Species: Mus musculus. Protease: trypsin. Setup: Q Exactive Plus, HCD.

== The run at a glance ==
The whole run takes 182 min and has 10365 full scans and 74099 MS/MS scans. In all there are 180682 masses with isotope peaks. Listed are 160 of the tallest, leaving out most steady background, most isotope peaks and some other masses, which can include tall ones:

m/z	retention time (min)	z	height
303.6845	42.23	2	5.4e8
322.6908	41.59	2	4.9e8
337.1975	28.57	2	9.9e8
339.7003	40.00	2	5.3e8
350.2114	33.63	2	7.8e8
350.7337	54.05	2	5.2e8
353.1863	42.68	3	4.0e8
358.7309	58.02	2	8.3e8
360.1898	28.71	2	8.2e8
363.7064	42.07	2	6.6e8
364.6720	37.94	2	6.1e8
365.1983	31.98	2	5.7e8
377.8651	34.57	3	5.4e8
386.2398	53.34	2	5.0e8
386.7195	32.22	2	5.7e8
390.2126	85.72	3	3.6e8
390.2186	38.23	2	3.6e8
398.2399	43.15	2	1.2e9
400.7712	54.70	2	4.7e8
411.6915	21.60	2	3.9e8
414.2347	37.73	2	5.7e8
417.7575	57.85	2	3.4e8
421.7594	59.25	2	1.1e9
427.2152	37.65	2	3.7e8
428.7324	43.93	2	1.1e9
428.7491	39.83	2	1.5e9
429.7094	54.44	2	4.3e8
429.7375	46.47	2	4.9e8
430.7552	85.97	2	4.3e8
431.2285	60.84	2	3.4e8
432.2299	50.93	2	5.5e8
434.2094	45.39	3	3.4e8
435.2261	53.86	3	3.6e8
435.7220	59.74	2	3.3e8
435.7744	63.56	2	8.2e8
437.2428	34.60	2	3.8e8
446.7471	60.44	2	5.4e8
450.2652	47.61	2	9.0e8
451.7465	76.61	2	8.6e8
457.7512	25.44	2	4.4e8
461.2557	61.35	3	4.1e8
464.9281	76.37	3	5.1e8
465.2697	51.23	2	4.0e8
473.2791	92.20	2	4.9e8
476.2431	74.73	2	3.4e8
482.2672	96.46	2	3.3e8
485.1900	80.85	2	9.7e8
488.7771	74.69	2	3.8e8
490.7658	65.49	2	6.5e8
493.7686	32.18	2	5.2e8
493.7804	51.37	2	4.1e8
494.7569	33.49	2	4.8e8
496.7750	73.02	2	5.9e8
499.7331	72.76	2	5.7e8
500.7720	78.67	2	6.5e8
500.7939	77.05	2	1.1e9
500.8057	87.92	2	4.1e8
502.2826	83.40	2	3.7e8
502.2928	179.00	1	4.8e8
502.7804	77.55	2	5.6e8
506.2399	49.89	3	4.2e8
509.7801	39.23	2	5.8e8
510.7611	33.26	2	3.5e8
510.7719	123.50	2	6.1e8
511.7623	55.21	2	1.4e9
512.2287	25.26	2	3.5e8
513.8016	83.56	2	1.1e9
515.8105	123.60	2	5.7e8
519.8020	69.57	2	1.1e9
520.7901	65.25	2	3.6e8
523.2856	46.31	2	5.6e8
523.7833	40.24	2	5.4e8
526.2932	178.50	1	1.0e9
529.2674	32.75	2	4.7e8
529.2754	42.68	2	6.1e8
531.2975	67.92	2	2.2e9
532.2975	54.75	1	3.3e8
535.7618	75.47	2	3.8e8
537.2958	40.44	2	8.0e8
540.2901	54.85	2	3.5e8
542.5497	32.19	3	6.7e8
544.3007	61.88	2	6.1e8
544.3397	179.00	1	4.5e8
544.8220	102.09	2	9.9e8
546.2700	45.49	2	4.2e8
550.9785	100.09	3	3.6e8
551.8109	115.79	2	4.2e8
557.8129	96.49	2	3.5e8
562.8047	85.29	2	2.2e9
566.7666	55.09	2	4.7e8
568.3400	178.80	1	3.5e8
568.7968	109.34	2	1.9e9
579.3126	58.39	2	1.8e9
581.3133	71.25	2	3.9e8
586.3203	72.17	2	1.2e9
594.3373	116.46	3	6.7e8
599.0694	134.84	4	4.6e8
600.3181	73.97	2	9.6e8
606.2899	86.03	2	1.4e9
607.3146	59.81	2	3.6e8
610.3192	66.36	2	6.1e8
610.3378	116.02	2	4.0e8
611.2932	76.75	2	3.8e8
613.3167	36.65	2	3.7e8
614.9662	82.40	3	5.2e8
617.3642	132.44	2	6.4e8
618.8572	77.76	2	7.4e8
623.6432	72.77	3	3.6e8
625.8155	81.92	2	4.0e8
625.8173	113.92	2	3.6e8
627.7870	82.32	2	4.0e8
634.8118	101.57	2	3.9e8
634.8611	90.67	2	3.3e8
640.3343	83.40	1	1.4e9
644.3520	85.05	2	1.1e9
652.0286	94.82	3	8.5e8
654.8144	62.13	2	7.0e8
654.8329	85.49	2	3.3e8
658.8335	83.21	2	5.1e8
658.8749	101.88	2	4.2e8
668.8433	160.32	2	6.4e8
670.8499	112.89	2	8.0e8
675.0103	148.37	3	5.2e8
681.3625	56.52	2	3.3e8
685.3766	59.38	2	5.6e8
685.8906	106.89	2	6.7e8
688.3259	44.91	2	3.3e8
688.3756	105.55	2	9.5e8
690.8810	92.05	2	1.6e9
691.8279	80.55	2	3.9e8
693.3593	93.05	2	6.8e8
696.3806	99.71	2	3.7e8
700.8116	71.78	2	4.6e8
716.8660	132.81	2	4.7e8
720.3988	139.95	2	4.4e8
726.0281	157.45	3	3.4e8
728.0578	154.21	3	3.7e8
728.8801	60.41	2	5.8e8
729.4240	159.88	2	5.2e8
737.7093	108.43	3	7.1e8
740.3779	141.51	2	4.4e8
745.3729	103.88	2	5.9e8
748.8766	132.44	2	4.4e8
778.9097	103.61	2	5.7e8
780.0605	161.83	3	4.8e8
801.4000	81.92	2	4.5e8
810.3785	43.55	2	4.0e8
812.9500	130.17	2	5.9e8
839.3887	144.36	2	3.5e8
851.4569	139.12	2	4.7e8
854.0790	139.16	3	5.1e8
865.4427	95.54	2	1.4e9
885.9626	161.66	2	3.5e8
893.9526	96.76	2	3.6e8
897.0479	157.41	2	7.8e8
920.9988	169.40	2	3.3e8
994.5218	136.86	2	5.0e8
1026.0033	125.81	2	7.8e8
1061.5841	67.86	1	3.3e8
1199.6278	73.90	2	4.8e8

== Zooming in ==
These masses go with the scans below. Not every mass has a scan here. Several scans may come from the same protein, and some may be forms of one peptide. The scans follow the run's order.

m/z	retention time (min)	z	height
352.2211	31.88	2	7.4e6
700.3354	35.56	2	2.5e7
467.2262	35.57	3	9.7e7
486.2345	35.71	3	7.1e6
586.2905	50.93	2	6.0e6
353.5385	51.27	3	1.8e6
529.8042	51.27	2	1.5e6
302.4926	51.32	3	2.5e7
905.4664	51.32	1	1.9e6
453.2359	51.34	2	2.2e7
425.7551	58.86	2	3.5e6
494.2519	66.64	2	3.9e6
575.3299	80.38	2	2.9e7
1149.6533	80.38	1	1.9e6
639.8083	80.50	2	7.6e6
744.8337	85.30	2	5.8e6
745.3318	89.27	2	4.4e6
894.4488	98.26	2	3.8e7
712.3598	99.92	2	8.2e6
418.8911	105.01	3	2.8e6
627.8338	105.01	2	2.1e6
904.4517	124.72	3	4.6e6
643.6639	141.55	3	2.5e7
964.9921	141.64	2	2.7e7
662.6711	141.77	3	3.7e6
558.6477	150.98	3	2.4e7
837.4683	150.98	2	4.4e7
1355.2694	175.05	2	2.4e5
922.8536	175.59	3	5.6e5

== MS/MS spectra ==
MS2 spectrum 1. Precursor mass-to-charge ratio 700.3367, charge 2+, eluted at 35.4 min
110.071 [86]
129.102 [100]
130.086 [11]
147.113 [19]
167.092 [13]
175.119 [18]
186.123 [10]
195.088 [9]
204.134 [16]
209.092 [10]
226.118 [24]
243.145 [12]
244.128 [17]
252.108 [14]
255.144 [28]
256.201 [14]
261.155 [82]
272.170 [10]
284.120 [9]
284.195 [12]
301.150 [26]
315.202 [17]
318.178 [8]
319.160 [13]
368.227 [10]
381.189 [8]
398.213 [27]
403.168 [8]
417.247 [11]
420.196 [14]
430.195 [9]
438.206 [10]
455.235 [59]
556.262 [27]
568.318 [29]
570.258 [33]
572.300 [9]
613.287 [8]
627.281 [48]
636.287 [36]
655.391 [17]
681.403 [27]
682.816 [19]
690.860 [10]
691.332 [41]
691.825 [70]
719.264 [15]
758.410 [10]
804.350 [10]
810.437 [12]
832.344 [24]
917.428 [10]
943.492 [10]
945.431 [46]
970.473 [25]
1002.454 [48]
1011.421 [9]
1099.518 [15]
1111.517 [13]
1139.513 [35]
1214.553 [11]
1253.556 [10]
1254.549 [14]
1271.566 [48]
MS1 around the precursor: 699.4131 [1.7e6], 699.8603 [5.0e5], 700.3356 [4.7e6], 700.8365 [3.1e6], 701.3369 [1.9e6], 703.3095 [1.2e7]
Leading candidate: KGDEC(cam)ELLGHNK (99%)
From: Elongation factor Tu, mitochondrial (Tufm, Q8BFR5)
Peak assignments: 110.071 = immonium H, 129.102 = y1-H2O, 130.086 = y1-NH3, 147.113 = y1, 167.092 = internal GH-CO, 186.123 = b2, 195.088 = internal GH, 243.145 = y2-H2O, 244.128 = y2-NH3, 252.108 = internal HN, 261.155 = y2, 284.120 = b3-NH3, 284.195 = internal LLG, 301.150 = b3, 381.189 = y3-NH3, 398.213 = y3, 430.195 = b4, 438.206 = y4-NH3, 455.235 = y4, 568.318 = y5, 570.258 = b10++, 627.281 = b11++, 636.287 = y11++, 681.403 = y6, 691.332 = p-H2O++, 691.825 = p-NH3++, 719.264 = b6, 804.350 = a7, 810.437 = y7, 832.344 = b7, 945.431 = b8, 970.473 = y8, 1002.454 = b9, 1099.518 = y9, 1111.517 = a10, 1139.513 = b10, 1214.553 = y10, 1253.556 = b11, 1254.549 = y11-NH3, 1271.566 = y11

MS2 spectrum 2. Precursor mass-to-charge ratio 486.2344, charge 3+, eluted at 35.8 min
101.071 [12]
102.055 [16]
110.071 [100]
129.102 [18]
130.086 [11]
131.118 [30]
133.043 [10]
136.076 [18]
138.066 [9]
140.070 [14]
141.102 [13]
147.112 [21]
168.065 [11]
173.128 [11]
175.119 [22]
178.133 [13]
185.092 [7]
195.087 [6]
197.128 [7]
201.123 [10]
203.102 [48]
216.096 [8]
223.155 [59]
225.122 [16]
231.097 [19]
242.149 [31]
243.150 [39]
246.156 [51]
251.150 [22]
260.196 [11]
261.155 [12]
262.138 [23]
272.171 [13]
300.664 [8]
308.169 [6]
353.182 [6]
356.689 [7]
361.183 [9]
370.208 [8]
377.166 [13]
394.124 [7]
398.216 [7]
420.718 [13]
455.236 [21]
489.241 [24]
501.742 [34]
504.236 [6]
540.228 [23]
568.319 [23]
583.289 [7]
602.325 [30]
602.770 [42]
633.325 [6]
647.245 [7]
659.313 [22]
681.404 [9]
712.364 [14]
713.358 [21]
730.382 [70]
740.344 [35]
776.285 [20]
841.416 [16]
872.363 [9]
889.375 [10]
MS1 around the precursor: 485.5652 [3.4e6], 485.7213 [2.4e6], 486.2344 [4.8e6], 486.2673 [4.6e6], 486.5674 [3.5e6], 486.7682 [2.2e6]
Leading candidate: K(cam)GDEC(cam)ELLGHNK (25%) or KGDE(cam)C(cam)ELLGHNK (20%) or (cam)-KGDEC(cam)ELLGHNK (15%) or KGD(cam)EC(cam)ELLGHNK (15%)
From: Elongation factor Tu, mitochondrial (Tufm, Q8BFR5), if the peptide is right
Peak assignments (top candidate): 102.055 = immonium E, 110.071 = immonium H, 129.102 = y1-H2O, 130.086 = y1-NH3, 133.043 = immonium C(cam), 147.112 = y1, 261.155 = y2, 398.216 = y3, 455.236 = y4, 568.319 = y5, 647.245 = b5, 681.404 = y6, 776.285 = b6, 889.375 = b7

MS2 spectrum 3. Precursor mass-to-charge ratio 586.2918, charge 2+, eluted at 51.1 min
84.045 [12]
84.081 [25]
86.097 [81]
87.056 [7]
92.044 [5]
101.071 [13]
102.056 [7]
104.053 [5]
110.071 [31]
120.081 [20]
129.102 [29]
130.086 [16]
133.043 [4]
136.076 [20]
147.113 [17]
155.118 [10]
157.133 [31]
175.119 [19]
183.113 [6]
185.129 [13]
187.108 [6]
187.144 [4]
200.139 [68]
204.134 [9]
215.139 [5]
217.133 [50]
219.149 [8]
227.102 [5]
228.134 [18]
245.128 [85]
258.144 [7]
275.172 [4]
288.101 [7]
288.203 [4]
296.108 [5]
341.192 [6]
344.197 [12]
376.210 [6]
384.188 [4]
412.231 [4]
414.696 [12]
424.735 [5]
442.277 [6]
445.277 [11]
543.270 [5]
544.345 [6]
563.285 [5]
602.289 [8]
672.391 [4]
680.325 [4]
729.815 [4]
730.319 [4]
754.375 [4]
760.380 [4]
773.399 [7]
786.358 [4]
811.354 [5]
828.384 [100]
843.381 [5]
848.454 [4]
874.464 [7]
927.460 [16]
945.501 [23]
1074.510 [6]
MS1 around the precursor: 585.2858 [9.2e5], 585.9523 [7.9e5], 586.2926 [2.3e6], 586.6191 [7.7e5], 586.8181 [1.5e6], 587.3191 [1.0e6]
Leading candidate: PFVPENSPER (99%)
From: Surfeit locus protein 1 (Surf1, P09925)
Peak assignments: 84.045 = immonium E-H2O, 87.056 = immonium N, 102.056 = immonium E, 120.081 = immonium F, 175.119 = y1, 217.133 = a2, 245.128 = b2, 344.197 = b3, 384.188 = y3-NH3, 414.696 = y7++, 602.289 = y5, 811.354 = y7-NH3, 828.384 = y7, 927.460 = y8

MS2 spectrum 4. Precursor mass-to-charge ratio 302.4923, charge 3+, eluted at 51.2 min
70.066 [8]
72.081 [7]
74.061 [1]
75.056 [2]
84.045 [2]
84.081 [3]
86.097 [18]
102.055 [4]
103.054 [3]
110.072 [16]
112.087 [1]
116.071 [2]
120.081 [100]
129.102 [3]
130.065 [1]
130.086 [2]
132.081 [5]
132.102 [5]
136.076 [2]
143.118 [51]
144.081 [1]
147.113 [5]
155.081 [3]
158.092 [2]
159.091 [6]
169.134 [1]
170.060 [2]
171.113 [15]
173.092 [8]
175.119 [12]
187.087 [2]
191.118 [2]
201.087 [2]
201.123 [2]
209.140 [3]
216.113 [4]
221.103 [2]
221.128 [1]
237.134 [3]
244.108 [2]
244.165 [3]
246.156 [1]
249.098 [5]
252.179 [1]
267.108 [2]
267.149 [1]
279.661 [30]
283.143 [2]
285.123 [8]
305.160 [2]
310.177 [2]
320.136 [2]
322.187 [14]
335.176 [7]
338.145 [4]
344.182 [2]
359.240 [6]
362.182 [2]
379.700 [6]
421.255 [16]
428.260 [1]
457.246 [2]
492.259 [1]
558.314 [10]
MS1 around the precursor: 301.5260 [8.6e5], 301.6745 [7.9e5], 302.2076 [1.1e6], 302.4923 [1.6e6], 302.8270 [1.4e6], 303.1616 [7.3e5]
Leading candidate: FAEHVFR (99%)
From: Hippocalcin-like protein 1 (Hpcal1, P62748) (or a close relative)
Peak assignments: 72.081 = immonium V, 84.045 = immonium E-H2O, 102.055 = immonium E, 110.072 = immonium H, 112.087 = immonium R-NH3, 120.081 = immonium F, 158.092 = y1-NH3, 173.092 = internal AE-CO, 175.119 = y1, 191.118 = a2, 201.087 = internal AE, 209.140 = internal HV-CO, 237.134 = internal HV, 249.098 = internal EH-H2O, 267.108 = internal EH, 279.661 = y4++, 305.160 = y2-NH3, 320.136 = internal AEH-H2O, 322.187 = y2, 335.176 = y5-H2O++, 338.145 = internal AEH, 344.182 = y5++, 379.700 = y6++, 421.255 = y3, 558.314 = y4

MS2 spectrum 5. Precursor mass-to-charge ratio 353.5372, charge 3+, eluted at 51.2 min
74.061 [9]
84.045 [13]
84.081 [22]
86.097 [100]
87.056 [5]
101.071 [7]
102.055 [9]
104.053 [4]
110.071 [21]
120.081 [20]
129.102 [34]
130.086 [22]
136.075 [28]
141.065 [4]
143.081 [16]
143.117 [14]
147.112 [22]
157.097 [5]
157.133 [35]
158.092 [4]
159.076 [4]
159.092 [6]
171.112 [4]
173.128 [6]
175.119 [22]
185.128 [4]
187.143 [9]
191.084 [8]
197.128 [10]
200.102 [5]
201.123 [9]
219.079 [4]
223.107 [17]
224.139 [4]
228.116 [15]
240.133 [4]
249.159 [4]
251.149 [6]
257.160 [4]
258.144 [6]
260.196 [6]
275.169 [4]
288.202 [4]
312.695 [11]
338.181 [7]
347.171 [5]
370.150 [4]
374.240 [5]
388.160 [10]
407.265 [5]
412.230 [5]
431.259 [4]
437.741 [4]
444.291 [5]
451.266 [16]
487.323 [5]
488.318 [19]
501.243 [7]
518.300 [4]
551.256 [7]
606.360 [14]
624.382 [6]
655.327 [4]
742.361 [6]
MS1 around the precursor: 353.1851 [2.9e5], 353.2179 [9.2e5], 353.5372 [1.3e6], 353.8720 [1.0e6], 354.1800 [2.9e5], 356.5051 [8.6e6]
Leading candidate: AISYHLVQK (99%)
From: FAST kinase domain-containing protein 4 (Tbrg4, Q91YM4)
Peak assignments: 74.061 = y1++, 84.045 = immonium Q-NH3, 84.081 = immonium K-NH3, 86.097 = immonium L/I, 101.071 = immonium Q, 110.071 = immonium H, 129.102 = y1-H2O, 130.086 = y1-NH3, 136.075 = immonium Y, 147.112 = y1, 157.133 = a2, 185.128 = b2, 257.160 = y2-H2O, 258.144 = y2-NH3, 275.169 = y2, 312.695 = y5++, 370.150 = internal SYH-H2O, 374.240 = y3, 388.160 = internal SYH, 437.741 = y7++, 487.323 = y4, 501.243 = internal ISYH, 624.382 = y5

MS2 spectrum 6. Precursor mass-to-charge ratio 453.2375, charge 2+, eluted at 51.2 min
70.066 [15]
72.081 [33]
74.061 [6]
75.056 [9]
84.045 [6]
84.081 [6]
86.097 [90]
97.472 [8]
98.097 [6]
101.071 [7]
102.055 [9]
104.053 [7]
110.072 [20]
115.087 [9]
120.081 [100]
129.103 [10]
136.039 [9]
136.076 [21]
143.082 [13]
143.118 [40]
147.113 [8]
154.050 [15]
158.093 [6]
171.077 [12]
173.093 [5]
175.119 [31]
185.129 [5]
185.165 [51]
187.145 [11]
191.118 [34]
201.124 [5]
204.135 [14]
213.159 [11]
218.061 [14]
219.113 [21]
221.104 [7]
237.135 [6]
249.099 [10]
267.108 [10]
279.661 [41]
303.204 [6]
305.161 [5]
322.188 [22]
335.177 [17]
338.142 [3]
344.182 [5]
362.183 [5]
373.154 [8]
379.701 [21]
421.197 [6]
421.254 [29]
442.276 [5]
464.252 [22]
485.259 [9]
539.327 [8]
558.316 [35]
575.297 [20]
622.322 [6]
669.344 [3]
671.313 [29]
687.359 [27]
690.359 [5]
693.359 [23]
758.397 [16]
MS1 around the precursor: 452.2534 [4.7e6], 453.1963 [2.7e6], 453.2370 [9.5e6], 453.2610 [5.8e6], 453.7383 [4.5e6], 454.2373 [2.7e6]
The same neutral mass as scan 4, in a different charge state and at about the same time. Recurring here: that scan's y1, y2, y3, y4, y4++, y5++ and y6++.
Leading candidate: FAEHVFR (99%)
From: Hippocalcin-like protein 1 (Hpcal1, P62748) (or a close relative)
Peak assignments: 72.081 = immonium V, 84.045 = immonium E-H2O, 102.055 = immonium E, 110.072 = immonium H, 120.081 = immonium F, 158.093 = y1-NH3, 175.119 = y1, 191.118 = a2, 219.113 = b2, 237.135 = internal HV, 249.099 = internal EH-H2O, 267.108 = internal EH, 279.661 = y4++, 305.161 = y2-NH3, 322.188 = y2, 335.177 = y5-H2O++, 344.182 = y5++, 379.701 = y6++, 421.254 = y3, 558.316 = y4, 669.344 = y5-H2O, 687.359 = y5, 758.397 = y6

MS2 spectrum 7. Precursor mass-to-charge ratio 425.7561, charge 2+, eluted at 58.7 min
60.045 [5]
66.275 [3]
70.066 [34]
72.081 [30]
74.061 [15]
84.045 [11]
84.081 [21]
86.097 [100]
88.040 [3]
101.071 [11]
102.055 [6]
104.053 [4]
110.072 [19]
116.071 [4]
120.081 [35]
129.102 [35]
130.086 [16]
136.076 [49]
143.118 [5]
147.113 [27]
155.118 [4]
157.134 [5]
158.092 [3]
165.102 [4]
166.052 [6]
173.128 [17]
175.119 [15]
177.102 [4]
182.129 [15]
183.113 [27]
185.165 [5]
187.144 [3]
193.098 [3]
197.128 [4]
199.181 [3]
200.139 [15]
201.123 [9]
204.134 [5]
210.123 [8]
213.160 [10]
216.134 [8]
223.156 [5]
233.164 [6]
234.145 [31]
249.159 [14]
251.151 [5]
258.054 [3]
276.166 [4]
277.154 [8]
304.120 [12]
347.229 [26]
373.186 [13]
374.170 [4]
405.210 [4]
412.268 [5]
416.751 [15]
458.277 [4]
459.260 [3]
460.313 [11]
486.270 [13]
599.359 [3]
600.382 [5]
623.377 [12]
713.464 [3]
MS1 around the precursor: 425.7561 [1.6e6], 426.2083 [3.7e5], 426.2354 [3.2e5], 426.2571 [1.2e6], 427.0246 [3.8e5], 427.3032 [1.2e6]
Leading candidate: QVYILSK (99%)
From: Elongation factor Tu, mitochondrial (Tufm, Q8BFR5)
Peak assignments: 60.045 = immonium S, 72.081 = immonium V, 84.045 = immonium Q-NH3, 84.081 = immonium K-NH3, 86.097 = immonium L/I, 101.071 = a1, 129.102 = y1-H2O, 130.086 = y1-NH3, 136.076 = immonium Y, 147.113 = y1, 173.128 = internal LS-CO, 183.113 = internal LS-H2O, 200.139 = a2, 201.123 = internal LS, 210.123 = b2-H2O, 216.134 = y2-H2O, 234.145 = y2, 249.159 = internal YI-CO, 277.154 = internal YI, 347.229 = y3, 373.186 = b3-H2O, 374.170 = b3-NH3, 416.751 = p-H2O++, 460.313 = y4, 486.270 = b4-H2O, 599.359 = b5-H2O, 623.377 = y5

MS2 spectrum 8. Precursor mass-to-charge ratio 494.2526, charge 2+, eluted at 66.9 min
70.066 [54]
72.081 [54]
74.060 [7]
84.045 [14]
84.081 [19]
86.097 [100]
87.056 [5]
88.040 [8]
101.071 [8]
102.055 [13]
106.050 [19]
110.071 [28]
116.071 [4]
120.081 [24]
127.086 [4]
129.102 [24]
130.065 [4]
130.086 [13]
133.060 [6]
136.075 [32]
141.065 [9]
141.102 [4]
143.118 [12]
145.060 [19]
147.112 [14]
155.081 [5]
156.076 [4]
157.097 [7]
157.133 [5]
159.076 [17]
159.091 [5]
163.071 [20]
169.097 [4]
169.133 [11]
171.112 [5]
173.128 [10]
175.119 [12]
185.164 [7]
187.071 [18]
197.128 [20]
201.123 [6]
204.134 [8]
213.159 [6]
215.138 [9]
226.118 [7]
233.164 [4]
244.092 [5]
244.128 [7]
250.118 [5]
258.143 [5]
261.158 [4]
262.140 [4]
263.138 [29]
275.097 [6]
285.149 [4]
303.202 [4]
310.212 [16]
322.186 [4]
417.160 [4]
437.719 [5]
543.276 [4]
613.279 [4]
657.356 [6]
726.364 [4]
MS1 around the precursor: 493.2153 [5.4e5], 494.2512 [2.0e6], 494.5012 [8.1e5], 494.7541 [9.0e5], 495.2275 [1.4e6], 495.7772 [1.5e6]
Leading candidate: GEETPVIVGS (99%)
From: Elongation factor Tu, mitochondrial (Tufm, Q8BFR5)
Peak assignments: 70.066 = immonium P, 72.081 = immonium V, 74.060 = immonium T, 84.045 = immonium E-H2O, 86.097 = immonium L/I, 88.040 = y1-H2O, 102.055 = immonium E, 106.050 = y1, 129.102 = internal VG-CO, 145.060 = y2-H2O, 157.097 = internal VG, 159.076 = a2, 163.071 = y2, 169.133 = internal PV-CO, 185.164 = internal VI-CO, 187.071 = b2, 197.128 = internal PV, 213.159 = internal VI, 244.128 = y3-H2O, 262.140 = y3, 310.212 = internal PVI, 417.160 = b4, 613.279 = b6, 726.364 = b7

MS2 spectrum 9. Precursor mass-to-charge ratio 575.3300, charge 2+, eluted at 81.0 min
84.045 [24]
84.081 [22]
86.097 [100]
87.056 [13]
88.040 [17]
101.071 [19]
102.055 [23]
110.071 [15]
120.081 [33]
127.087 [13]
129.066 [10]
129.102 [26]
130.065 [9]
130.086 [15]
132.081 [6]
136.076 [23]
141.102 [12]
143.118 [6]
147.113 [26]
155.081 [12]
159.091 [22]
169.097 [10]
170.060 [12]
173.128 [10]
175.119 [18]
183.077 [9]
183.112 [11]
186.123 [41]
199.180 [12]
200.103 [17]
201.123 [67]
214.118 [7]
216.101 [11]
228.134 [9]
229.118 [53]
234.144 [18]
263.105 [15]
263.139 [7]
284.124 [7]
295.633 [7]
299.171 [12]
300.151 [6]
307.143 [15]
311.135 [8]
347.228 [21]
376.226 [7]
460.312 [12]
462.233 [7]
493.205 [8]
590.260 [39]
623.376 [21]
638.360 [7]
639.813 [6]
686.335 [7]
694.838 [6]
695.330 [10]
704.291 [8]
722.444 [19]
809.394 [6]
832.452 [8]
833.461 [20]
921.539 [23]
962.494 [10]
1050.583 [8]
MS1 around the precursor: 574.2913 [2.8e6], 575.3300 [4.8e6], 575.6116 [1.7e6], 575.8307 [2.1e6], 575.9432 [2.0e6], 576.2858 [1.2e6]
Relative to scan 7, the neutral mass is about 299.15 Da heavier. Recurring here: that scan's y1, y2, y3, y4 and y5.
Leading candidate: VEAQVYILSK (99%)
From: Elongation factor Tu, mitochondrial (Tufm, Q8BFR5)
Peak assignments: 84.045 = immonium E-H2O, 84.081 = immonium K-NH3, 86.097 = immonium L/I, 101.071 = immonium Q, 102.055 = immonium E, 129.102 = y1-H2O, 130.086 = y1-NH3, 136.076 = immonium Y, 147.113 = y1, 201.123 = a2, 229.118 = b2, 234.144 = y2, 299.171 = internal AQV, 300.151 = b3, 347.228 = y3, 376.226 = internal VYI, 460.312 = y4, 462.233 = internal AQVY, 623.376 = y5, 722.444 = y6, 921.539 = y8, 1050.583 = y9

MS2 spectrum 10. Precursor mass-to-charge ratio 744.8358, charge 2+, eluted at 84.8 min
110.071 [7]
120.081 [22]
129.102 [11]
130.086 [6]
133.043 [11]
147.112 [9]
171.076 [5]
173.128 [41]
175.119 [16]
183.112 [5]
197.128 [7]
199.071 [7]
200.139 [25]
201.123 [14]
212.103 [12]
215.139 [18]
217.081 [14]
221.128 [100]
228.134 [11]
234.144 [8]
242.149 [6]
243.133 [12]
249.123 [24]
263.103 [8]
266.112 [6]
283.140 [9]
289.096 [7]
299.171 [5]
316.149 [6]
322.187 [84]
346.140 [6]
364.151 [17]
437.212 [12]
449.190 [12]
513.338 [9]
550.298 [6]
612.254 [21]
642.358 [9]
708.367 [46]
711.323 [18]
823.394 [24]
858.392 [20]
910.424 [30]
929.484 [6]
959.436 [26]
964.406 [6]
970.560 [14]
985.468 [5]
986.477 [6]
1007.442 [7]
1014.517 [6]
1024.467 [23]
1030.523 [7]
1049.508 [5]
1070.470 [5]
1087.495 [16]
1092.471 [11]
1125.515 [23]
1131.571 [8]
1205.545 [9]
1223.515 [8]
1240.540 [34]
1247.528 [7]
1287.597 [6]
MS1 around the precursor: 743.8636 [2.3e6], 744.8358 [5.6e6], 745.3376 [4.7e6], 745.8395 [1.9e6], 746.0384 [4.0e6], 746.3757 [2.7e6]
Leading candidate: TFDTNSDGTIDFR (99%)
From: Hippocalcin-like protein 1 (Hpcal1, P62748) (or a close relative)
Peak assignments: 120.081 = immonium F, 175.119 = y1, 197.128 = internal TI-H2O, 199.071 = internal DT-H2O, 215.139 = internal TI, 217.081 = internal DT, 221.128 = a2, 249.123 = b2, 263.103 = internal FD, 322.187 = y2, 346.140 = b3-H2O, 364.151 = b3, 437.212 = y3, 550.298 = y4, 708.367 = y6, 823.394 = y7, 910.424 = y8, 1007.442 = y9-NH3, 1024.467 = y9, 1125.515 = y10, 1223.515 = y11-NH3, 1240.540 = y11

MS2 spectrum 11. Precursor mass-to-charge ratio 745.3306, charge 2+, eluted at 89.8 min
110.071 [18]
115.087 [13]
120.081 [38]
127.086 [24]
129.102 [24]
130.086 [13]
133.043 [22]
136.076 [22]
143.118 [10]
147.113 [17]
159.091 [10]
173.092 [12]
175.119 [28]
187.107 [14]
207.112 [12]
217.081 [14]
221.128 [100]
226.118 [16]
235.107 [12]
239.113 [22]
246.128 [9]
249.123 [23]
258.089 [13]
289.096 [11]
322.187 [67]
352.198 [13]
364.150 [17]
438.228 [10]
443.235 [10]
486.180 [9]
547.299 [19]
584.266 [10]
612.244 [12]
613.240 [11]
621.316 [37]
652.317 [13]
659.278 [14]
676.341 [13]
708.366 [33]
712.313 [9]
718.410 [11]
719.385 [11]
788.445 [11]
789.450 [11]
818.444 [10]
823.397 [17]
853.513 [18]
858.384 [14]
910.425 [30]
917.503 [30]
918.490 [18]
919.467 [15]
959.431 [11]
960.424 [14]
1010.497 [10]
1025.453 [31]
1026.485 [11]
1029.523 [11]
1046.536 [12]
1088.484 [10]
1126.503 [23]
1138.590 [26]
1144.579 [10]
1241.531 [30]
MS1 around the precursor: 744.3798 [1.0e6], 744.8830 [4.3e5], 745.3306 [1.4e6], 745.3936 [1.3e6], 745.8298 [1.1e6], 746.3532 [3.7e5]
Relative to scan 10, this peptide measures about 0.99 Da heavier. The peaks in common include scan 10's b2, b3, y1, y2, y6, y7 and y8. Shifted by that mass: that scan's y9 to 1025.453, y10 to 1126.503, y11 to 1241.531.
Leading candidate: TFDTN(deam)SDGTIDFR (99%)
From: Hippocalcin-like protein 1 (Hpcal1, P62748) (or a close relative)
Peak assignments: 120.081 = immonium F, 175.119 = y1, 221.128 = a2, 249.123 = b2, 322.187 = y2, 364.150 = b3, 708.366 = y6, 823.397 = y7, 910.425 = y8, 1025.453 = y9, 1126.503 = y10, 1241.531 = y11

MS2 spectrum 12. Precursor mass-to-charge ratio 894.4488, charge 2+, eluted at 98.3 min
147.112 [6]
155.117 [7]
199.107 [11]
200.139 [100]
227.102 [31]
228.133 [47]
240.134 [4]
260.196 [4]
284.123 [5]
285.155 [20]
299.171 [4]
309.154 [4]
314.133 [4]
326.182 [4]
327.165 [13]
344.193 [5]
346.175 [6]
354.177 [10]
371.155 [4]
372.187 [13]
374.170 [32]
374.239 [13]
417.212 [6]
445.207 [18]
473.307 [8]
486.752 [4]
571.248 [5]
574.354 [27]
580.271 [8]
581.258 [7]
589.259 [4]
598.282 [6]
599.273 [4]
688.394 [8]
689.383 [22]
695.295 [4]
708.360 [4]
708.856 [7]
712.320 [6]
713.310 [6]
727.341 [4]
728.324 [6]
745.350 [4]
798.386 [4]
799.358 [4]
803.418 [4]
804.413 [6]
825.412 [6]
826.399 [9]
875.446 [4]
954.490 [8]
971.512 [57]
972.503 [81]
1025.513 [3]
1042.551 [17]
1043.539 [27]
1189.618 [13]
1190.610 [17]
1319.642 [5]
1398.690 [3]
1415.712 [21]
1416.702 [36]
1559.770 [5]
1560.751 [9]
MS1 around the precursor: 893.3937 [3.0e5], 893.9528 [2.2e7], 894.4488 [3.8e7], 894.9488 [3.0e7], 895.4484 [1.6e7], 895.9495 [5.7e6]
Leading candidate: unknown

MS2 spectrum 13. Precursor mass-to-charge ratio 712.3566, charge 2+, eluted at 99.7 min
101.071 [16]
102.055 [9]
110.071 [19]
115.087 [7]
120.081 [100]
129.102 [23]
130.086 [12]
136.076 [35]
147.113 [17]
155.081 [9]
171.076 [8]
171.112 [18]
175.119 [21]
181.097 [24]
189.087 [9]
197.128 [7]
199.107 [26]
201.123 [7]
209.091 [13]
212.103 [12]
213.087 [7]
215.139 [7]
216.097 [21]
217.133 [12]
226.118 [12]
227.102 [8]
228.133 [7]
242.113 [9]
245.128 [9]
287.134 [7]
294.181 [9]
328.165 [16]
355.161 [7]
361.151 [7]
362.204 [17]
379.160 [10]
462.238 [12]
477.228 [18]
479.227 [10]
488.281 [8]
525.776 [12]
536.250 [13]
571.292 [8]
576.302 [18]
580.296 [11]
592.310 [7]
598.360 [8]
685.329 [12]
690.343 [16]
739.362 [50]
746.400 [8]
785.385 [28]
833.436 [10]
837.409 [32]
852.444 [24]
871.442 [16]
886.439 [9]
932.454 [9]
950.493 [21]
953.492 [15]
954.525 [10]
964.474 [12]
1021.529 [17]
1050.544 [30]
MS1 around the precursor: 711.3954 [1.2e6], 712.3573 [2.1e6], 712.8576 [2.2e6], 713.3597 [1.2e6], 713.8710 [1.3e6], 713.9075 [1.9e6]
Leading candidate: EPFPTIYVDSQK (99%)
From: Asparagine--tRNA ligase, cytoplasmic (Nars1, Q8BP47)
Peak assignments: 101.071 = immonium Q, 102.055 = a1, 120.081 = immonium F, 129.102 = y1-H2O, 130.086 = y1-NH3, 136.076 = immonium Y, 147.113 = y1, 197.128 = internal TI-H2O, 199.107 = a2, 209.091 = b2-H2O, 215.139 = internal TI, 216.097 = internal SQ, 217.133 = internal PF-CO, 227.102 = b2, 245.128 = internal PF, 362.204 = y3, 477.228 = y4, 525.776 = y9++, 576.302 = y5, 739.362 = y6, 852.444 = y7, 953.492 = y8, 1050.544 = y9

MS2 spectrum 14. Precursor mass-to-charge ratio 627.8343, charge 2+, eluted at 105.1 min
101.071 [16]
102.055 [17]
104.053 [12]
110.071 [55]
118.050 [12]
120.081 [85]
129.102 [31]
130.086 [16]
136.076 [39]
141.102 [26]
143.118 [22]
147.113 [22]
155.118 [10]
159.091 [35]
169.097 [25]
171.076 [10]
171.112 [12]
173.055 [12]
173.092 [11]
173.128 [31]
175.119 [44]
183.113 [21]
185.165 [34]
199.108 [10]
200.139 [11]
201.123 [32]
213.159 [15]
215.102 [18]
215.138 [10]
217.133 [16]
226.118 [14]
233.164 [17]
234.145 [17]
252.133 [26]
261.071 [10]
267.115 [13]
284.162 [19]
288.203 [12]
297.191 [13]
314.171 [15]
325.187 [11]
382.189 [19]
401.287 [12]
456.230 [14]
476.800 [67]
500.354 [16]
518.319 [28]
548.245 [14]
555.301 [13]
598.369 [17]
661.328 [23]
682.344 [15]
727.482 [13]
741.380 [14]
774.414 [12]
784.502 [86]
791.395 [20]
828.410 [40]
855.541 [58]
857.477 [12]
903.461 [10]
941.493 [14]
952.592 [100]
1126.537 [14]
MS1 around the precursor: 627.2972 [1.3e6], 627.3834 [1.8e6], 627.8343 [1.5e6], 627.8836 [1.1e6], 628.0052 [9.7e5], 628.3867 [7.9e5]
Leading candidate: VDVLSWVHGSR (99%)
From: Glutathione hydrolase 7 (Ggt7, Q99JP7)
Peak assignments: 110.071 = immonium H, 159.091 = immonium W, 175.119 = y1, 215.102 = b2, 314.171 = b3, 456.230 = y4, 555.301 = y5, 741.380 = y6, 828.410 = y7, 941.493 = y8

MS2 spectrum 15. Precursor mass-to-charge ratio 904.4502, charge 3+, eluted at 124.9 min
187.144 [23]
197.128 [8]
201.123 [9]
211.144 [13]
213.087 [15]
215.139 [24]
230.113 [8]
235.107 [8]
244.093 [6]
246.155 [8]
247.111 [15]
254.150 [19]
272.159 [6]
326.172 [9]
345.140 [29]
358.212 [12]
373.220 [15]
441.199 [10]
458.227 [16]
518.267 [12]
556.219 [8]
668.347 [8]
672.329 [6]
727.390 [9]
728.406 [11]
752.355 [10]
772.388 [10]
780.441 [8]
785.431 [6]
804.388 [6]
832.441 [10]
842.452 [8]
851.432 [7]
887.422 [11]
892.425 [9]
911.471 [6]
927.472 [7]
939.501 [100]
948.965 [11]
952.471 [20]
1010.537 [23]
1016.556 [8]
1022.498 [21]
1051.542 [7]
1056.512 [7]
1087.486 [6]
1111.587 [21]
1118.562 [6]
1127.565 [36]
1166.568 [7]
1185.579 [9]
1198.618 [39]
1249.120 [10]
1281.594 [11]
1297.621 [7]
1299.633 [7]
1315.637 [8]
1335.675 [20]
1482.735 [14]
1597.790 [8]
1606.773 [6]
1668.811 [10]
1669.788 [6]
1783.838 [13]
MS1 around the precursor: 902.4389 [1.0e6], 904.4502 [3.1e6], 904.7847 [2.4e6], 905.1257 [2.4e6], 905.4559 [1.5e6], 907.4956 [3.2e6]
Leading candidate: ITGADPIFIDADFHSTAPGGPIGGQTR (99%)
From: Surfeit locus protein 1 (Surf1, P09925)
Peak assignments: 187.144 = a2, 197.128 = b2-H2O, 211.144 = internal PI, 213.087 = internal DP, 215.139 = b2, 230.113 = internal QT, 244.093 = internal GAD, 254.150 = b3-H2O, 272.159 = b3, 326.172 = internal DPI, 345.140 = internal TGAD, 358.212 = internal PIF, 458.227 = b5, 518.267 = y5, 668.347 = y14++, 728.406 = y7, 785.431 = y8, 842.452 = y9, 892.425 = y18++, 939.501 = y10, 948.965 = y19++, 1010.537 = y11, 1022.498 = y20++, 1111.587 = y12, 1118.562 = y22-H2O++, 1127.565 = y22++, 1198.618 = y13, 1249.120 = y25++, 1299.633 = y26++, 1335.675 = y14, 1482.735 = y15, 1597.790 = y16, 1668.811 = y17, 1783.838 = y18

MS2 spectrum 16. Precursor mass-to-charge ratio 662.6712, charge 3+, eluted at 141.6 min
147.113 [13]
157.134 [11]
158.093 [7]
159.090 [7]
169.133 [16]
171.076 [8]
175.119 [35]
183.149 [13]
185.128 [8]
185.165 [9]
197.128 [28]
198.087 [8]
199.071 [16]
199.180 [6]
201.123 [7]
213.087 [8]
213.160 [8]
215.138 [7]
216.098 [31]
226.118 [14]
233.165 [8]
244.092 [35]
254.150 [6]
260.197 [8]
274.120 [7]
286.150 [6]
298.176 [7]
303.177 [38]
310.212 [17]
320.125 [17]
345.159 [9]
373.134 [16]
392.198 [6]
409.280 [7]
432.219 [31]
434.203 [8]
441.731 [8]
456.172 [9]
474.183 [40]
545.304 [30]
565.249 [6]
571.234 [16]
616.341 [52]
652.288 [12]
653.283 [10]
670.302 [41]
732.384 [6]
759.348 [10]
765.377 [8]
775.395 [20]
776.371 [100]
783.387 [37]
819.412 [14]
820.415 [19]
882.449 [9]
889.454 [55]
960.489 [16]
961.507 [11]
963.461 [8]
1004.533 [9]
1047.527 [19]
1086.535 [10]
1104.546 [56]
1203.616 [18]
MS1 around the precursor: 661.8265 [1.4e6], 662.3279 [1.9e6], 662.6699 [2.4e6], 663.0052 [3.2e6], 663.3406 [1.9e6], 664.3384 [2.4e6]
Leading candidate: (cam)-GEETPVIVGSALC(cam)ALEQR (65%) or GE(cam)ETPVIVGSALC(cam)ALEQR (5%)
From: Elongation factor Tu, mitochondrial (Tufm, Q8BFR5), if the peptide is right
Peak assignments (top candidate): 157.134 = internal AL-CO, 158.093 = y1-NH3, 169.133 = internal PV-CO, 175.119 = y1, 185.128 = internal AL, 185.165 = internal VI-CO, 197.128 = internal PV, 213.160 = internal VI, 216.098 = a2, 244.092 = b2, 274.120 = internal LC(cam), 286.150 = y2-NH3, 298.176 = internal TPV, 303.177 = y2, 310.212 = internal PVI, 345.159 = internal ALC(cam), 373.134 = b3, 409.280 = internal PVIV, 432.219 = y3, 456.172 = b4-H2O, 474.183 = b4, 545.304 = y4, 571.234 = b5, 616.341 = y5, 652.288 = b6-H2O, 670.302 = b6, 759.348 = y6-NH3, 765.377 = b7-H2O, 776.371 = y6, 783.387 = b7, 882.449 = b8, 889.454 = y7, 960.489 = y8, 1047.527 = y9, 1086.535 = y10-H2O, 1104.546 = y10, 1203.616 = y11

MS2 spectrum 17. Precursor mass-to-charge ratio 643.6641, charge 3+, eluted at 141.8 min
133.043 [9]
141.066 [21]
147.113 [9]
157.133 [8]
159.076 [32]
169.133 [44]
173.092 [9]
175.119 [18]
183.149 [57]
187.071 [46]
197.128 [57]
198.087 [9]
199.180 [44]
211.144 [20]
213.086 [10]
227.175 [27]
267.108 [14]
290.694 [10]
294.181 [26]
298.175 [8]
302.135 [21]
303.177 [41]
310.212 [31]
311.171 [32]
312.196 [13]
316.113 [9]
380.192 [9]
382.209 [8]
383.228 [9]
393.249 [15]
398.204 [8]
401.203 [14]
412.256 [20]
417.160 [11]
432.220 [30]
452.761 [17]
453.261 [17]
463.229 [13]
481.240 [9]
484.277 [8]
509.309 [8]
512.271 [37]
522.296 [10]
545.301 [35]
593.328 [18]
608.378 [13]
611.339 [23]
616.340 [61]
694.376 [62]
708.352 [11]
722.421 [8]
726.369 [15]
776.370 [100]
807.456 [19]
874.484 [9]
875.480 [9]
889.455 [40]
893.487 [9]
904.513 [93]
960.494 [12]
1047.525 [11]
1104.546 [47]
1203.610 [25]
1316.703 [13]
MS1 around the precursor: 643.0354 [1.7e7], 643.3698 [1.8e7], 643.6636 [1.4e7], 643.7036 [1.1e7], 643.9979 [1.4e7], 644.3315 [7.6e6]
Against scan 8, this peptide measures about 941.48 Da heavier. Recurring here: that scan's b2, b4 and b7. Moved by the same mass: that scan's y1 to 1047.525 (y9 here), y2 to 1104.546 (y10 here), y3 to 1203.610 (y11 here).
Leading candidate: GEETPVIVGSALC(cam)ALEQR (99%)
From: Elongation factor Tu, mitochondrial (Tufm, Q8BFR5)
Peak assignments: 133.043 = immonium C(cam), 159.076 = a2, 175.119 = y1, 187.071 = b2, 298.175 = internal TPV, 303.177 = y2, 310.212 = internal PVI, 316.113 = b3, 417.160 = b4, 432.220 = y3, 545.301 = y4, 616.340 = y5, 708.352 = b7-H2O, 726.369 = b7, 776.370 = y6, 889.455 = y7, 960.494 = y8, 1047.525 = y9, 1104.546 = y10, 1203.610 = y11, 1316.703 = y12

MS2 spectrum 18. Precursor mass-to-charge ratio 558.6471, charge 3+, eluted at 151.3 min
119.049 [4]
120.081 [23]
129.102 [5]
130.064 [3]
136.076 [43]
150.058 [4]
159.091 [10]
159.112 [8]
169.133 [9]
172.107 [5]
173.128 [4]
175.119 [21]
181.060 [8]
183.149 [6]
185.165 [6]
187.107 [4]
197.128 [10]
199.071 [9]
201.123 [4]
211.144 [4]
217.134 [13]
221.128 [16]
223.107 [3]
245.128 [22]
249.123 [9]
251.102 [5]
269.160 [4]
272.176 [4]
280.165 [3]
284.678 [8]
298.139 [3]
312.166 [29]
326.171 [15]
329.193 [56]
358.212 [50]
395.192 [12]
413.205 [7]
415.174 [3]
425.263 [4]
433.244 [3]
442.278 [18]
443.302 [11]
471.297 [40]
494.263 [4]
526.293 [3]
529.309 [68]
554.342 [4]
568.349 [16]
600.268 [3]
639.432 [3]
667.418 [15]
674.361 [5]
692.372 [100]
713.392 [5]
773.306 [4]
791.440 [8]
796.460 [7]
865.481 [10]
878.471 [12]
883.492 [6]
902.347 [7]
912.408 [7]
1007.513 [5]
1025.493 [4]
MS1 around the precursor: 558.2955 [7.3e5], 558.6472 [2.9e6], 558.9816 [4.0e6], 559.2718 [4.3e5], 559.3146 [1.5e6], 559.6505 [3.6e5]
Leading candidate: PFLLPVESVYSIPGR (99%)
From: Elongation factor Tu, mitochondrial (Tufm, Q8BFR5)
Peak assignments: 120.081 = immonium F, 136.076 = immonium Y, 159.112 = internal SV-CO, 169.133 = internal PV-CO, 173.128 = internal SI-CO, 175.119 = y1, 183.149 = internal LP-CO, 187.107 = internal SV, 197.128 = internal PV, 201.123 = internal SI, 211.144 = internal LP, 217.134 = a2, 223.107 = internal YS-CO, 245.128 = b2, 251.102 = internal YS, 312.166 = y3-NH3, 326.171 = internal PVE, 329.193 = y3, 358.212 = b3, 413.205 = internal PVES, 442.278 = y4, 443.302 = a4, 471.297 = b4, 526.293 = y14+++, 529.309 = y5, 568.349 = b5, 667.418 = b6, 674.361 = y6-H2O, 692.372 = y6, 791.440 = y7, 796.460 = b7, 865.481 = b8-H2O, 878.471 = y8, 883.492 = b8, 1007.513 = y9

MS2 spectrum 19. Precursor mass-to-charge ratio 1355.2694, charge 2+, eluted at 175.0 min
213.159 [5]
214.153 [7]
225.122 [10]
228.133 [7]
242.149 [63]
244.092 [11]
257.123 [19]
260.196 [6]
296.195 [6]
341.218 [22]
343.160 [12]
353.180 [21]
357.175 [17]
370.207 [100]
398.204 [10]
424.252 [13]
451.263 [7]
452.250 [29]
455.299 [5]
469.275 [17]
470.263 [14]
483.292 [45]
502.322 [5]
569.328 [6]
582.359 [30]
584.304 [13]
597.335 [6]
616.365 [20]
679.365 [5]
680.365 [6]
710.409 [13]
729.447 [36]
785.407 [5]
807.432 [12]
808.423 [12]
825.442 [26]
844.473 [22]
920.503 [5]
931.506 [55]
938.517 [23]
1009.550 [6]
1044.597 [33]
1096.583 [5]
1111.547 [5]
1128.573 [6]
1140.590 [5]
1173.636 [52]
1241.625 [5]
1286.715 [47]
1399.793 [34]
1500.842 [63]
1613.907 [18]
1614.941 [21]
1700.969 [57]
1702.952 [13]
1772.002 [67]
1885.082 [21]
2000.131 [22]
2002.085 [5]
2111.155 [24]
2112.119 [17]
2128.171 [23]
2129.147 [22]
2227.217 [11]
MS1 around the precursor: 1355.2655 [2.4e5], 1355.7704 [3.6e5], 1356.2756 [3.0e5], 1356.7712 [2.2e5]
Leading candidate: IQQLVQDIASLTLLEISDLNELLK (99%)
From: Large ribosomal subunit protein bL12m (Mrpl12, Q9DB15)
Peak assignments: 213.159 = internal LV, 214.153 = a2, 225.122 = b2-NH3, 228.133 = internal VQ, 242.149 = b2, 244.092 = internal QD, 257.123 = internal QQ, 260.196 = y2, 341.218 = internal QLV, 343.160 = internal VQD, 353.180 = b3-NH3, 357.175 = internal QDI, 370.207 = b3, 469.275 = internal QQLV, 483.292 = b4, 502.322 = y4, 582.359 = b5, 616.365 = y5, 710.409 = b6, 729.447 = y6, 807.432 = b7-H2O, 808.423 = b7-NH3, 825.442 = b7, 844.473 = y7, 920.503 = b8-H2O, 931.506 = y8, 938.517 = b8, 1009.550 = b9, 1044.597 = y9, 1096.583 = b10, 1173.636 = y10, 1286.715 = y11, 1399.793 = y12, 1500.842 = y13, 1613.907 = y14, 1700.969 = y15, 1772.002 = y16, 1885.082 = y17, 2000.131 = y18, 2111.155 = y19-NH3, 2128.171 = y19, 2227.217 = y20

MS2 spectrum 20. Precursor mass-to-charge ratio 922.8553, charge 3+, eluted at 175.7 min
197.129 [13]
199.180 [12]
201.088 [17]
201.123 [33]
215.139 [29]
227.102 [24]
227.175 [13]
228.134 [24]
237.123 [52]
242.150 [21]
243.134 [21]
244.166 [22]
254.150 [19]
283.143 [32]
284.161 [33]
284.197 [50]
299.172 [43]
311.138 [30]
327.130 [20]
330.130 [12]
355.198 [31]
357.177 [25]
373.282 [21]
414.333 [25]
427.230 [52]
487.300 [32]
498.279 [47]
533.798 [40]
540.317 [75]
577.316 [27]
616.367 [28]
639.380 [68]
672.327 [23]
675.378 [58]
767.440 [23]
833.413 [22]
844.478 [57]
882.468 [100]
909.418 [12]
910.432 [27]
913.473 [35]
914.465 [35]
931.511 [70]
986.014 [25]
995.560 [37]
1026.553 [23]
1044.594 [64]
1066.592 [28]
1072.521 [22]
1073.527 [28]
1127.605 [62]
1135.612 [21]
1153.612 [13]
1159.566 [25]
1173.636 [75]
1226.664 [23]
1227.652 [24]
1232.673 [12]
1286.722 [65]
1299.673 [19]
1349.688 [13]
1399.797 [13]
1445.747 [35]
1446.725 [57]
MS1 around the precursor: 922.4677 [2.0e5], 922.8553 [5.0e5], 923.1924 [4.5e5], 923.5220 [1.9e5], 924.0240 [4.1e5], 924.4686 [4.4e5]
Compared with scan 19, the neutral mass is about 57.02 Da heavier. Shared peaks include scan 19's y5, y7, y8, y9, y10, y11 and y12. Moved by the same mass: scan 19's b2 to 299.172, b3 to 427.230, b4 to 540.317, b5 to 639.380, b6 to 767.440.
Leading candidate: (cam)-IQQLVQDIASLTLLEISDLNELLK (70%)
From: Large ribosomal subunit protein bL12m (Mrpl12, Q9DB15), if the peptide is right
Peak assignments: 197.129 = internal LT-H2O, 199.180 = internal LL-CO, 201.123 = internal SL, 215.139 = internal LT, 227.175 = internal LL, 228.134 = internal VQ, 242.150 = internal QL, 243.134 = internal LE, 299.172 = b2, 357.177 = internal QDI, 373.282 = y3, 427.230 = b3, 540.317 = b4, 616.367 = y5, 639.380 = b5, 767.440 = b6, 844.478 = y7, 882.468 = b7, 931.511 = y8, 995.560 = b8, 1044.594 = y9, 1066.592 = b9, 1135.612 = b10-H2O, 1153.612 = b10, 1173.636 = y10, 1286.722 = y11, 1399.797 = y12

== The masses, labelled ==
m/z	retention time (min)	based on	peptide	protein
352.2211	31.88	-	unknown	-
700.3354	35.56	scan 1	KGDEC(cam)ELLGHNK	Tufm
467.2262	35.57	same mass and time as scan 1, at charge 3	KGDEC(cam)ELLGHNK	Tufm
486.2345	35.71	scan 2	K(cam)GDEC(cam)ELLGHNK (only a guess)	Tufm, if the peptide is right
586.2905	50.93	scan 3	PFVPENSPER	Surf1
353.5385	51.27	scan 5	AISYHLVQK	Tbrg4
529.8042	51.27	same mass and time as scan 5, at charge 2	AISYHLVQK	Tbrg4
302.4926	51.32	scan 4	FAEHVFR	Hpcal1 (or a close relative)
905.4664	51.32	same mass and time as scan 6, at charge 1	FAEHVFR	Hpcal1 (or a close relative)
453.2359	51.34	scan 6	FAEHVFR	Hpcal1 (or a close relative)
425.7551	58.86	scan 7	QVYILSK	Tufm
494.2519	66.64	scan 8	GEETPVIVGS	Tufm
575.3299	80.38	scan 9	VEAQVYILSK	Tufm
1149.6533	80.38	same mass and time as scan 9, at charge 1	VEAQVYILSK	Tufm
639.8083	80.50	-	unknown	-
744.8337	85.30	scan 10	TFDTNSDGTIDFR	Hpcal1 (or a close relative)
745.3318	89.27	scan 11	TFDTN(deam)SDGTIDFR	Hpcal1 (or a close relative)
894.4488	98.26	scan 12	unknown	-
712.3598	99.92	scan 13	EPFPTIYVDSQK	Nars1
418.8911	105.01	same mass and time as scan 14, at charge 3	VDVLSWVHGSR	Ggt7
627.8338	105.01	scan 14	VDVLSWVHGSR	Ggt7
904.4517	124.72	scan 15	ITGADPIFIDADFHSTAPGGPIGGQTR	Surf1
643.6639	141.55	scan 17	GEETPVIVGSALC(cam)ALEQR	Tufm
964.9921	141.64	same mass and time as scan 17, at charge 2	GEETPVIVGSALC(cam)ALEQR	Tufm
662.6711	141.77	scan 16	(cam)-GEETPVIVGSALC(cam)ALEQR (uncertain)	Tufm, if the peptide is right
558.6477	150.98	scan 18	PFLLPVESVYSIPGR	Tufm
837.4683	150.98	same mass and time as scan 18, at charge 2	PFLLPVESVYSIPGR	Tufm
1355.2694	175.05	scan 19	IQQLVQDIASLTLLEISDLNELLK	Mrpl12
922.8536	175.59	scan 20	(cam)-IQQLVQDIASLTLLEISDLNELLK (uncertain)	Mrpl12, if the peptide is right

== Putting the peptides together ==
- Scans 1, 7, 8, 9, 17 and 18: 6 peptides of Elongation factor Tu, mitochondrial (Tufm, Q8BFR5). These scans cover residues 210-227, 257-271, 286-297 and 352-361 of its 452 residues. Scans 2 and 16 may belong here too.
- Scans 3 and 15: 2 peptides of Surfeit locus protein 1 (Surf1, P09925). These scans cover residues 221-230 and 244-270 of its 306 residues.
- Scans 4, 6, 10 and 11: 2 peptides of Hippocalcin-like protein 1 (Hpcal1, P62748). These scans cover residues 64-83 of its 193 residues. Each could also come from a close relative.